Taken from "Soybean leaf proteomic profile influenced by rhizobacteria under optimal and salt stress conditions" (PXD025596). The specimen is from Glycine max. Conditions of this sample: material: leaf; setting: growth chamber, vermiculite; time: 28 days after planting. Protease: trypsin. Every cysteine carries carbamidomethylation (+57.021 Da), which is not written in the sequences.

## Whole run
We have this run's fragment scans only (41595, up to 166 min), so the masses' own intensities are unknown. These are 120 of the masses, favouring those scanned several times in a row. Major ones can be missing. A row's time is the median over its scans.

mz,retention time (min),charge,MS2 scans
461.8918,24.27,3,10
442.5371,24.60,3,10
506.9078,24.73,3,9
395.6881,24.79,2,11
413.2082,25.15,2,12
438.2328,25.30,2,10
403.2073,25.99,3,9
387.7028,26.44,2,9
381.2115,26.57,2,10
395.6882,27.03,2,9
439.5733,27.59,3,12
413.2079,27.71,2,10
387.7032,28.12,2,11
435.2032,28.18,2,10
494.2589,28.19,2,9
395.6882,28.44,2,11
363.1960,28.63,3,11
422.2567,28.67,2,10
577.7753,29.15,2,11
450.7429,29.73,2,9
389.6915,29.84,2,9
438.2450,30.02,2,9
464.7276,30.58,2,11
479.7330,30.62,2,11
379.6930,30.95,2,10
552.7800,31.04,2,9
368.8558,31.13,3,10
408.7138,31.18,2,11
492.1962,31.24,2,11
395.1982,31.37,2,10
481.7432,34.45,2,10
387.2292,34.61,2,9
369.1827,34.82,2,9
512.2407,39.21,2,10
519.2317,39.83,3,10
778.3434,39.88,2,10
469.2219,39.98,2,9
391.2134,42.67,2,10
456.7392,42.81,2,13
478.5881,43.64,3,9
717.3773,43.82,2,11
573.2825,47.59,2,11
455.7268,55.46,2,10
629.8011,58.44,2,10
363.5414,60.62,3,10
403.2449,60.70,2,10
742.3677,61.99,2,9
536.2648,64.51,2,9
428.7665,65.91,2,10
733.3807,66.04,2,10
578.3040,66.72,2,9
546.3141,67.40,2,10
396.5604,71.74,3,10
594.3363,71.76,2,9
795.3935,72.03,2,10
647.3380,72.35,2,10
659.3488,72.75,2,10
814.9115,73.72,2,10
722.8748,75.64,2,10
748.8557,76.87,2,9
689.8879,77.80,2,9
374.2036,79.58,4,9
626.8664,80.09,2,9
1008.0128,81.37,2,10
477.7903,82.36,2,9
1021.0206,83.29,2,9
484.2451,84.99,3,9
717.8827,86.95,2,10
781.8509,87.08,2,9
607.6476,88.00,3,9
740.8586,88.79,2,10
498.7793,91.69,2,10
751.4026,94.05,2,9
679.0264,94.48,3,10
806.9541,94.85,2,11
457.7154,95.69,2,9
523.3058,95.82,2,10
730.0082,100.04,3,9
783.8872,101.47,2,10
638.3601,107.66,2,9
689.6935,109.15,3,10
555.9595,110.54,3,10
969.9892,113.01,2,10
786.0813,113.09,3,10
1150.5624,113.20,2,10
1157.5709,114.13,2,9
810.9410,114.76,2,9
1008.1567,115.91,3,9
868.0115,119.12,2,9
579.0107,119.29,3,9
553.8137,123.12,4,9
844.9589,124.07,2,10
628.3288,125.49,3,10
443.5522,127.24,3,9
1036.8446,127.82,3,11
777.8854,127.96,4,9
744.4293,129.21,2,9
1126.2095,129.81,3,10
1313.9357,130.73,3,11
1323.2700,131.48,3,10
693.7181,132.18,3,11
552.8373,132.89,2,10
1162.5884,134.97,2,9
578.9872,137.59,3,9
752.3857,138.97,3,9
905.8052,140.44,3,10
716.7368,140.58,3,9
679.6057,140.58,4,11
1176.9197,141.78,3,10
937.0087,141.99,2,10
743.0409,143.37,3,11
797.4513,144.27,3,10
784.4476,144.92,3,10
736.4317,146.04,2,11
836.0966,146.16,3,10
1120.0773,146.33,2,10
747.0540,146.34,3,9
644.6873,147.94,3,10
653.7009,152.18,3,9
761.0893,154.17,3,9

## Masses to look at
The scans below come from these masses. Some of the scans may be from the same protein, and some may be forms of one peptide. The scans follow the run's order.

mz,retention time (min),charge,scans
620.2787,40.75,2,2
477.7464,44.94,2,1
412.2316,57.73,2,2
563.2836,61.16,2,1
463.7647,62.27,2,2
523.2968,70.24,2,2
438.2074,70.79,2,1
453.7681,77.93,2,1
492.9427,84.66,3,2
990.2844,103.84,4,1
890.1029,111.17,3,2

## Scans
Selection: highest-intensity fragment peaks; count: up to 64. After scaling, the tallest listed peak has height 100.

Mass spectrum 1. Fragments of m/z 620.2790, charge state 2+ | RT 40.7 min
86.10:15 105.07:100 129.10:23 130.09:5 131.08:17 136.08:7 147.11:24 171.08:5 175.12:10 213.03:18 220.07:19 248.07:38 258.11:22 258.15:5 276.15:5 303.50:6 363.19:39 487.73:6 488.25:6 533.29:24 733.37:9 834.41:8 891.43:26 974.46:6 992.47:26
Peaks accounted for:
147.11 y1
276.15 y2
363.19 y3
533.29 y5
733.37 y7
834.41 y8
891.43 y9
992.47 y10
248.07 b2
129.10 y1-18
130.09 y1-17
258.15 y2-18
974.46 y10-18
487.73 y10-18(2+)
220.07 a2
258.11 internal-AEG
86.10 immonium L/I
Ranking: {"SCTGTAEGISEK": "99%"}

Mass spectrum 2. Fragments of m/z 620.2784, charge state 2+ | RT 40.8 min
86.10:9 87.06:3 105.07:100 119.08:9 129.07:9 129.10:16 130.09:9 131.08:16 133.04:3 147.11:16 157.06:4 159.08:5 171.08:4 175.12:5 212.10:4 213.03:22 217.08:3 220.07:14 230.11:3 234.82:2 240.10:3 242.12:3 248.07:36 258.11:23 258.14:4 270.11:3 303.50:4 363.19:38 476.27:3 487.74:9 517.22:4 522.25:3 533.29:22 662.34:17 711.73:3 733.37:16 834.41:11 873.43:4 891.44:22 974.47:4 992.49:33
The same precursor as scan 1 and at about the same time. The peaks in common include that scan's b2, y1, y3, y5, y7, y8, y9 and y10.
Peaks accounted for:
147.11 y1
363.19 y3
476.27 y4
533.29 y5
662.34 y6
733.37 y7
834.41 y8
891.44 y9
992.49 y10
248.07 b2
129.10 y1-18
130.09 y1-17
258.14 y2-18
873.43 y9-18
974.47 y10-18
487.74 y10-18(2+)
220.07 a2
131.08 internal-TG-28
159.08 internal-TG
212.10 internal-GTA-18
217.08 internal-SE
230.11 internal-GTA
240.10 internal-AEG-18
258.11 internal-AEG
86.10 immonium L/I
133.04 immonium C(cam)
Ranking: {"SCTGTAEGISEK": "99%"}

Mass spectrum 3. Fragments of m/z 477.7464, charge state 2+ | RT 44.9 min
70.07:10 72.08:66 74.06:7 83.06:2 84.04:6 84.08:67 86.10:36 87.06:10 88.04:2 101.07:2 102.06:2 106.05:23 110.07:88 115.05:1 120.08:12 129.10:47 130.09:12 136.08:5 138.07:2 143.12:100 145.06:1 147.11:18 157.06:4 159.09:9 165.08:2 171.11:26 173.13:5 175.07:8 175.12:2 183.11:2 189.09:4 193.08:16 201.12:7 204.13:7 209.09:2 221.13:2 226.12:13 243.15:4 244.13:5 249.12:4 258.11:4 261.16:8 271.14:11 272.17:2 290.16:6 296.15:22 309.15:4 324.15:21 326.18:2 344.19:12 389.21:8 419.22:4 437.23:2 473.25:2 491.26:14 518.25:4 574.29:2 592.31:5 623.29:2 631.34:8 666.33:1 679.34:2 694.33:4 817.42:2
Peaks accounted for:
147.11 y1
261.16 y2
389.21 y4
518.25 y5
631.34 y6
817.42 y7
324.15 b2
437.23 b3
623.29 b5
694.33 b6
129.10 y1-18
130.09 y1-17
243.15 y2-18
244.13 y2-17
419.22 b3-18
296.15 a2
666.33 a6
258.11 internal-EGA
84.04 immonium E-18
84.08 immonium K-17
86.10 immonium L/I
87.06 immonium N
102.06 immonium E
110.07 immonium H
159.09 immonium W
Ranking: {"HWLEGANK": "90%"}

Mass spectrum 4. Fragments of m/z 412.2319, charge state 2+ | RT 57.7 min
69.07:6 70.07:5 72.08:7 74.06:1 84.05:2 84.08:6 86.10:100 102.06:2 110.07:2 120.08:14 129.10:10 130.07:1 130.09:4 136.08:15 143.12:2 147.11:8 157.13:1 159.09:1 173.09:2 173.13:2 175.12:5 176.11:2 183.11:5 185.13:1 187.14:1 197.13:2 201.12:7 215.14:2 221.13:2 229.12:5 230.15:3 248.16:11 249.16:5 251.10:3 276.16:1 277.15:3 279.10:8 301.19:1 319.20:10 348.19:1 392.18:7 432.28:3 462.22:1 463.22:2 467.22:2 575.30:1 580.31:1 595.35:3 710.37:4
Peaks accounted for:
147.11 y1
248.16 y2
319.20 y3
432.28 y4
595.35 y5
710.37 y6
229.12 b2
392.18 b3
129.10 y1-18
130.09 y1-17
230.15 y2-18
301.19 y3-18
201.12 a2
157.13 internal-LA-28
173.09 internal-AT
185.13 internal-LA
249.16 internal-YL-28
251.10 internal-DY-28
277.15 internal-YL
279.10 internal-DY
348.19 internal-YLA
463.22 internal-DYLA
74.06 immonium T
84.08 immonium K-17
86.10 immonium L/I
136.08 immonium Y
Ranking: {"IDYLATK": "95%"}

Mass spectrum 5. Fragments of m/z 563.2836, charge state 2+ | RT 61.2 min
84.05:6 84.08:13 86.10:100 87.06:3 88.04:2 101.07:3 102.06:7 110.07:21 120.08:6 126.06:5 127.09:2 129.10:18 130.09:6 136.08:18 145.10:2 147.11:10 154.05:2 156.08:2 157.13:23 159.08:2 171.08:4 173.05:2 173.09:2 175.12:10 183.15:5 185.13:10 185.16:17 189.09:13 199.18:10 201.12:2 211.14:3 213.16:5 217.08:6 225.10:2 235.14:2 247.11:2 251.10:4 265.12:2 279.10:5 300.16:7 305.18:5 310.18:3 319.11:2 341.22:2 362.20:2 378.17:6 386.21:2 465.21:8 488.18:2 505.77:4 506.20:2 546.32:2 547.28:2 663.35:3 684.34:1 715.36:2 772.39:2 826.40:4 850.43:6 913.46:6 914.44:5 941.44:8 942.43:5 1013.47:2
Peaks accounted for:
147.11 y1
305.18 y3
465.21 y4
663.35 y6
941.44 y8
185.13 b2
300.16 b3
129.10 y1-18
130.09 y1-17
201.12 y2-17
157.13 a2
159.08 internal-SA
251.10 internal-DY-28
279.10 internal-DY
319.11 internal-CSA
378.17 internal-DYV
84.08 immonium K-17
86.10 immonium L/I
88.04 immonium D
136.08 immonium Y
Ranking: {"LADYVVCSAK": "99%"}

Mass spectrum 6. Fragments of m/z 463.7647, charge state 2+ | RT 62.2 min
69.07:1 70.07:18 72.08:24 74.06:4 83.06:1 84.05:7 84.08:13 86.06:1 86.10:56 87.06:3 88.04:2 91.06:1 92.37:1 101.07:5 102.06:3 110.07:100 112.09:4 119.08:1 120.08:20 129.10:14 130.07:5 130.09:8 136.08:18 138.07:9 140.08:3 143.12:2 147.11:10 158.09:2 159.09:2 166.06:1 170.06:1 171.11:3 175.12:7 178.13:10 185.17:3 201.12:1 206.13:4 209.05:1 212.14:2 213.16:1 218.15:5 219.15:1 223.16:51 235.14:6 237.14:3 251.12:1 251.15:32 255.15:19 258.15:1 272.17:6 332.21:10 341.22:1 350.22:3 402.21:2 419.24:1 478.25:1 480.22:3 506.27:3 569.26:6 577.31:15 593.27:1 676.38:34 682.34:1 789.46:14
Peaks accounted for:
175.12 y1
272.17 y2
419.24 y3
506.27 y4
577.31 y5
676.38 y6
789.46 y7
251.15 b2
350.22 b3
158.09 y1-17
255.15 y2-17
402.21 y3-17
332.21 b3-18
223.16 a2
143.12 internal-VA-28
171.11 internal-VA
185.17 internal-LV-28
213.16 internal-LV
258.15 internal-VAS
70.07 immonium P
72.08 immonium V
86.10 immonium L/I
110.07 immonium H
112.09 immonium R-17
120.08 immonium F
Ranking: {"HLVASFPR": "99%"}

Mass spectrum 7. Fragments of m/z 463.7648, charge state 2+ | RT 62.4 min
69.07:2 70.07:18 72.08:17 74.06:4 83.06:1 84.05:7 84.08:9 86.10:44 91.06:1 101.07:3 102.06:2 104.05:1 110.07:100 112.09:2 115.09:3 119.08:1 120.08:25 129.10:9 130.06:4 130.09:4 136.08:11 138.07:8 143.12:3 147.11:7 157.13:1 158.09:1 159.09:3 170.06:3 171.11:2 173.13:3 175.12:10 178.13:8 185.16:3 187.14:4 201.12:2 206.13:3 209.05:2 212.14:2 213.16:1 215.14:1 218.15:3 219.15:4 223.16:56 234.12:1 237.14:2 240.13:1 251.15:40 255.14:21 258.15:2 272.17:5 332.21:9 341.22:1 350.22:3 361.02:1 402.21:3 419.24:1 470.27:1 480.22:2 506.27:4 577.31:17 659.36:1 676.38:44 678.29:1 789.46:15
The same precursor as scan 6 and at about the same time. The peaks in common include scan 6's b3, y1, y2, y3, y4, y5, y6 and y7.
Peaks accounted for:
175.12 y1
272.17 y2
419.24 y3
506.27 y4
577.31 y5
676.38 y6
789.46 y7
251.15 b2
350.22 b3
158.09 y1-17
255.14 y2-17
402.21 y3-17
332.21 b3-18
223.16 a2
143.12 internal-VA-28
171.11 internal-VA
185.16 internal-LV-28
213.16 internal-LV
240.13 internal-VAS-18
258.15 internal-VAS
70.07 immonium P
72.08 immonium V
86.10 immonium L/I
110.07 immonium H
112.09 immonium R-17
120.08 immonium F
Ranking: {"HLVASFPR": "99%"}

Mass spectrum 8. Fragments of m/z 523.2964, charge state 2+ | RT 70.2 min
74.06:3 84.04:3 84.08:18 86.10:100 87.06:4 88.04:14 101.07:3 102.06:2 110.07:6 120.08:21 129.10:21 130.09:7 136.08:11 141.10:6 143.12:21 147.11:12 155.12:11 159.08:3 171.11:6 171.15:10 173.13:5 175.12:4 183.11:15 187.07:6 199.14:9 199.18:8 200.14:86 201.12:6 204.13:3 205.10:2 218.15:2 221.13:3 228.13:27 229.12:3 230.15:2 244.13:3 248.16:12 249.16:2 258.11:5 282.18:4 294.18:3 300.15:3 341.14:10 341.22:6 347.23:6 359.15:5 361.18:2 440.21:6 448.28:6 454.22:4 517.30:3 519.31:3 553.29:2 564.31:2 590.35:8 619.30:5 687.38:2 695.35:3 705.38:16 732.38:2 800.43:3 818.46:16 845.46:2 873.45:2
Peaks accounted for:
147.11 y1
248.16 y2
347.23 y3
448.28 y4
519.31 y5
590.35 y6
705.38 y7
818.46 y8
228.13 b2
341.22 b3
129.10 y1-18
130.09 y1-17
230.15 y2-18
87.06 a1
200.14 a2
159.08 internal-DA-28
173.13 internal-TV-28
183.11 internal-TV-18
187.07 internal-DA
201.12 internal-TV
229.12 internal-ID
244.13 internal-AAT
258.11 internal-DAA
300.15 internal-IDA
359.15 internal-DAAT
74.06 immonium T
84.08 immonium K-17
86.10 immonium L/I
88.04 immonium D
Ranking: {"NLIDAATVTK": "99%"}

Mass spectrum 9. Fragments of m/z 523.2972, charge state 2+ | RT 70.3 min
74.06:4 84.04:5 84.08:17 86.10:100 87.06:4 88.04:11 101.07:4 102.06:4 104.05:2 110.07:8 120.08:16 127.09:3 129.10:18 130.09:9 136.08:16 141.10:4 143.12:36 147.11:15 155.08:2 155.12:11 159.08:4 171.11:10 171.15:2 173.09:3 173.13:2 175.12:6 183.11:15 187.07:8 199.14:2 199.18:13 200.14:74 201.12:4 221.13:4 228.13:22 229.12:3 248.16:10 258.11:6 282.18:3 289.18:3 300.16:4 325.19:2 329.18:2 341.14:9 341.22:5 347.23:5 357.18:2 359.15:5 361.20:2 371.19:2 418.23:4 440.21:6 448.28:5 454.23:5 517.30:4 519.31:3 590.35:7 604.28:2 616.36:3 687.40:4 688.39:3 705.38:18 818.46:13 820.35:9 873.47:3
The same precursor as scan 8 and at about the same time. Shared peaks include scan 8's y1, y2, y3, y4, y5, y6, y7 and y8.
Peaks accounted for:
147.11 y1
248.16 y2
347.23 y3
448.28 y4
519.31 y5
590.35 y6
705.38 y7
818.46 y8
228.13 b2
341.22 b3
129.10 y1-18
130.09 y1-17
87.06 a1
200.14 a2
155.08 internal-AT-18
159.08 internal-DA-28
173.09 internal-AT
173.13 internal-TV-28
183.11 internal-TV-18
187.07 internal-DA
201.12 internal-TV
229.12 internal-ID
258.11 internal-DAA
300.16 internal-IDA
359.15 internal-DAAT
371.19 internal-IDAA
74.06 immonium T
84.08 immonium K-17
86.10 immonium L/I
88.04 immonium D
Ranking: {"NLIDAATVTK": "99%"}

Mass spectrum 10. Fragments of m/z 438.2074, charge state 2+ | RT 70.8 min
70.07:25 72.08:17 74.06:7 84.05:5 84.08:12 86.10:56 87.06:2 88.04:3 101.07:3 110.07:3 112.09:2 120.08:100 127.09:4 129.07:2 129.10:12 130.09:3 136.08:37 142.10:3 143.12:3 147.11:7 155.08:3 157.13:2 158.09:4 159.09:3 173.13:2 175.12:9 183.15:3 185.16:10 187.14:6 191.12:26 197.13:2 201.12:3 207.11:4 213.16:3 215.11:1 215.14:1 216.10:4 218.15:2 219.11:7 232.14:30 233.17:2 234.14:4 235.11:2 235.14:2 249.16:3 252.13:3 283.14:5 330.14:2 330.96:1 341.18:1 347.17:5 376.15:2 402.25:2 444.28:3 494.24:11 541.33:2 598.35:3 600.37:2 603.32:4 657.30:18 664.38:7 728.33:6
Peaks accounted for:
175.12 y1
232.14 y2
347.17 y3
494.24 y4
657.30 y5
728.33 y6
219.11 b2
158.09 y1-17
215.11 y2-17
330.14 y3-17
191.12 a2
207.11 internal-AY-28
235.11 internal-AY
88.04 immonium D
112.09 immonium R-17
120.08 immonium F
136.08 immonium Y
Ranking: {"FAYFDGR": "99%"}

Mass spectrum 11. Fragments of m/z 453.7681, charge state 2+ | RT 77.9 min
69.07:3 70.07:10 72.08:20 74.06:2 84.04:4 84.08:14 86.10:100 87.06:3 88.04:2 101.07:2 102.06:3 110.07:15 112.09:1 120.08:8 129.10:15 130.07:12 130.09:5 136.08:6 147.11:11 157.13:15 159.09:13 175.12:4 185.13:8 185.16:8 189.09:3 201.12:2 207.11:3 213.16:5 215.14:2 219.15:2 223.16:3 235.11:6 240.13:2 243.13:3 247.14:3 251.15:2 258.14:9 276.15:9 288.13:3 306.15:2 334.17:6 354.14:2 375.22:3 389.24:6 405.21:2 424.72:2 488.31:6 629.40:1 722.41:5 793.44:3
Peaks accounted for:
147.11 y1
276.15 y2
389.24 y3
488.31 y4
722.41 y6
793.44 y7
185.13 b2
129.10 y1-18
130.09 y1-17
258.14 y2-18
157.13 a2
185.16 internal-VL-28
207.11 internal-SF-28
213.16 internal-VL
215.14 internal-LE-28
219.15 internal-FV-28
235.11 internal-SF
243.13 internal-LE
247.14 internal-FV
288.13 internal-ASF-18
306.15 internal-ASF
334.17 internal-SFV
405.21 internal-ASFV
72.08 immonium V
84.04 immonium E-18
84.08 immonium K-17
86.10 immonium L/I
102.06 immonium E
120.08 immonium F
Ranking: {"IASFVLEK": "99%"}

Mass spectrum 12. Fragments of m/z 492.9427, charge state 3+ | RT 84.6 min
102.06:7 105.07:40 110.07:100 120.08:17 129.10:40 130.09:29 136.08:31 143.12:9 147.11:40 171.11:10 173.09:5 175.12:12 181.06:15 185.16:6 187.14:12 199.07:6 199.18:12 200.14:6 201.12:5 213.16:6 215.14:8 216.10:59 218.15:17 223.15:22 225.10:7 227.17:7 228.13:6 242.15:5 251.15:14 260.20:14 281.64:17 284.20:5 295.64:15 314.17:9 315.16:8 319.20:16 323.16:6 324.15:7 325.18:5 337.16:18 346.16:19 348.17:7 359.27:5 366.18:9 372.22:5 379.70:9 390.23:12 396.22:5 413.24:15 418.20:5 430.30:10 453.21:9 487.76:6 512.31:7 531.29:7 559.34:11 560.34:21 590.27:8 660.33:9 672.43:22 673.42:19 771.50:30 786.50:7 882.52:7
Peaks accounted for:
147.11 y1
218.15 y2
319.20 y3
390.23 y4
560.34 y6
673.42 y7
786.50 y8
251.15 b2
366.18 b3
453.21 b4
590.27 b5
295.64 b5(2+)
346.16 b6(2+)
487.76 b9(2+)
129.10 y1-18
130.09 y1-17
200.14 y2-18
201.12 y2-17
372.22 y4-18
348.17 b3-18
337.16 b6-18(2+)
223.15 a2
143.12 internal-LG-28
171.11 internal-LG
173.09 internal-AT
187.14 internal-TL-28
199.18 internal-LL-28
215.14 internal-TL
225.10 internal-SH
227.17 internal-LL
242.15 internal-GIA
284.20 internal-LLG
110.07 immonium H
Ranking: {"HIDSHTLLGIATAK": "99%"}
Further peaks fit a co-eluting peptide: SQVLEAVLK [z=2] - b2 216.10, y2 260.20, b3 315.16, y3 359.27, y4 430.30, y5 559.34, y6 672.43, y7 771.50

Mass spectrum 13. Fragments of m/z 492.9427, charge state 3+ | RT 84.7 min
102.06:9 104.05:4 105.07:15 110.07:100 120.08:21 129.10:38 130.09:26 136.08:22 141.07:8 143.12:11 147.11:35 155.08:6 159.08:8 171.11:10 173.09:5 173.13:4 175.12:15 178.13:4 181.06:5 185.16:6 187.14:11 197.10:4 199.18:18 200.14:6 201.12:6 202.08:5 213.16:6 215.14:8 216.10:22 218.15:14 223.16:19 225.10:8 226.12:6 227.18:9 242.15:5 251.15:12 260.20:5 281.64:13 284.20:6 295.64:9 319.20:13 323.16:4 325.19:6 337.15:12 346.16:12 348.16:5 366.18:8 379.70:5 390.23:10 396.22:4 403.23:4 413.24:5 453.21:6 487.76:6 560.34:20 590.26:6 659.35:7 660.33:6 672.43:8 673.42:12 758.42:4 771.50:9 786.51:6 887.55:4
The same precursor as scan 12 and at about the same time. The peaks in common include that scan's b9(2+), y1, y2, y3, y4, y6, y7 and y8.
Peaks accounted for:
147.11 y1
218.15 y2
319.20 y3
390.23 y4
560.34 y6
673.42 y7
786.51 y8
887.55 y9
251.15 b2
366.18 b3
453.21 b4
590.26 b5
295.64 b5(2+)
346.16 b6(2+)
487.76 b9(2+)
129.10 y1-18
130.09 y1-17
200.14 y2-18
201.12 y2-17
348.16 b3-18
337.15 b6-18(2+)
223.16 a2
143.12 internal-LG-28
155.08 internal-AT-18
171.11 internal-LG
173.09 internal-AT
187.14 internal-TL-28
197.10 internal-SH-28
199.18 internal-LL-28
215.14 internal-TL
225.10 internal-SH
227.18 internal-LL
242.15 internal-GIA
284.20 internal-LLG
110.07 immonium H
Ranking: {"HIDSHTLLGIATAK": "99%"}

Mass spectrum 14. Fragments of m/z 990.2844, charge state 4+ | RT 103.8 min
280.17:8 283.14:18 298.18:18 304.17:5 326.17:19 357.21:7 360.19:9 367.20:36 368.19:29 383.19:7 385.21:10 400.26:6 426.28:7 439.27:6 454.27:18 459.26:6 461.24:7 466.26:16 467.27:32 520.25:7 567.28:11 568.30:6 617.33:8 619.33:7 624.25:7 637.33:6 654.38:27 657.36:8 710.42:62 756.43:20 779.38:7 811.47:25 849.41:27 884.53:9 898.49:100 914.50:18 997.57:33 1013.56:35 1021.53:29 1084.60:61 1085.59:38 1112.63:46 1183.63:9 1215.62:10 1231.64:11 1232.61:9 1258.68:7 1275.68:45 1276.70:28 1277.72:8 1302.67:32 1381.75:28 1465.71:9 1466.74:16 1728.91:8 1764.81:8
Peaks accounted for:
400.26 y4
710.42 y8
811.47 y9
898.49 y10
997.57 y11
1084.60 y12
1381.75 y15
357.21 b3
454.27 b4
654.38 b6
914.50 b8
1013.56 b9
1112.63 b10
1275.68 b11
1258.68 b11-17
280.17 internal-PLS-18
283.14 internal-PNA
298.18 internal-PLS
326.17 internal-PDL
360.19 internal-PYV
368.19 internal-PAAAG
383.19 internal-PPTS
385.21 internal-PTVS
459.26 internal-PYVV
461.24 internal-LSPY
567.28 internal-PPTSPS
657.36 internal-PLSPYV
Ranking: {"VEKPLSPYVVYPDLKPPTSPSPNAPTVSVSTPAAAGVPK": "90%"}

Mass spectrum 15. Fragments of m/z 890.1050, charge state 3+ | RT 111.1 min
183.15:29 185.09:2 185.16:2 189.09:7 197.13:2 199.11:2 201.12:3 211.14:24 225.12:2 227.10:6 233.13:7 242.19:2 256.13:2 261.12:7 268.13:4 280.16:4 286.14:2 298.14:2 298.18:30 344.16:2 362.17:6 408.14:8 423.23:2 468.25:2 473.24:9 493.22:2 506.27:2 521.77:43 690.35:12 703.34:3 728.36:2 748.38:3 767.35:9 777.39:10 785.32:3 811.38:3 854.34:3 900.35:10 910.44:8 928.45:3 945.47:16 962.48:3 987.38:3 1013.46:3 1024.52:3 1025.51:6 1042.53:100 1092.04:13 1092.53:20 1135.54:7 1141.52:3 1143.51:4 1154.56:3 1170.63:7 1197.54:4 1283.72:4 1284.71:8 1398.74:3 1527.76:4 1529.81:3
Peaks accounted for:
506.27 y4
690.35 y6
777.39 y7
945.47 y9
473.24 y9(2+)
1042.53 y10
521.77 y10(2+)
1170.63 y11
1283.72 y12
1398.74 y13
1527.76 y14
1092.04 y19(2+)
1135.54 y20(2+)
189.09 b2
286.14 b3
1141.52 b10
928.45 y9-17
1024.52 y10-18
1025.51 y10-17
268.13 b3-18
468.25 b5-18
728.36 b7-18
183.15 internal-PL-28
185.09 internal-SP
199.11 internal-TP
201.12 internal-LS
211.14 internal-PL
233.13 internal-PY-28
242.19 internal-LK
256.13 internal-PAS
261.12 internal-PY
280.16 internal-PLS-18
298.18 internal-PLS
344.16 internal-PYT-18
362.17 internal-PYT
408.14 internal-YED
785.32 internal-PYTMYE
Ranking: {"STPLSPYTMYEDLKPPASPSPSFR": "99%"}

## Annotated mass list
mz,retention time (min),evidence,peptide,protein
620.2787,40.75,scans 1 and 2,SCTGTAEGISEK,NAD(P)-binding domain-containing protein (A0A0R0HG02)
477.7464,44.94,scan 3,HWLEGANK,Strictosidine synthase conserved region domain-containing protein (I1L1R1)
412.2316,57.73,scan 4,IDYLATK,NAD(P)-binding domain-containing protein (A0A0R0HG02)
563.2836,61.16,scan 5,LADYVVCSAK,Carbohydrate kinase PfkB domain-containing protein (A0A368UHI5)
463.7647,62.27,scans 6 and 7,HLVASFPR,Strictosidine synthase conserved region domain-containing protein (I1L1R1)
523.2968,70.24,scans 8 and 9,NLIDAATVTK,NAD(P)-binding domain-containing protein (A0A0R0HG02)
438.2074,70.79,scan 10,FAYFDGR,Carbohydrate kinase PfkB domain-containing protein (A0A368UHI5)
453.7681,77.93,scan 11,IASFVLEK,Carbohydrate kinase PfkB domain-containing protein (A0A368UHI5)
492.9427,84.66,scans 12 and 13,HIDSHTLLGIATAK,Strictosidine synthase conserved region domain-containing protein (I1L1R1)
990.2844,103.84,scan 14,VEKPLSPYVVYPDLKPPTSPSPNAPTVSVSTPAAAGVPK,NAD(P)-binding domain-containing protein (A0A0R0HG02)
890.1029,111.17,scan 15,STPLSPYTMYEDLKPPASPSPSFR,NAD(P)-binding domain-containing protein (A0A0R0HG02)

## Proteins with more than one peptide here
- Scans 1, 2, 4, 8, 9, 14 and 15: 5 peptides of NAD(P)-binding domain-containing protein (LOC100802919, A0A0R0HG02). These scans cover residues 94-105, 216-232, 466-504 and 532-555 of its 557 residues.
- Scans 3, 6, 7, 12 and 13: 3 peptides of Strictosidine synthase conserved region domain-containing protein (LOC100798788, I1L1R1). These scans cover residues 97-110, 230-237 and 285-292 of its 358 residues.
- Scans 5, 10 and 11: 3 peptides of Carbohydrate kinase PfkB domain-containing protein (LOC100802550, A0A368UHI5). These scans cover residues 183-189, 225-234 and 397-404 of its 409 residues.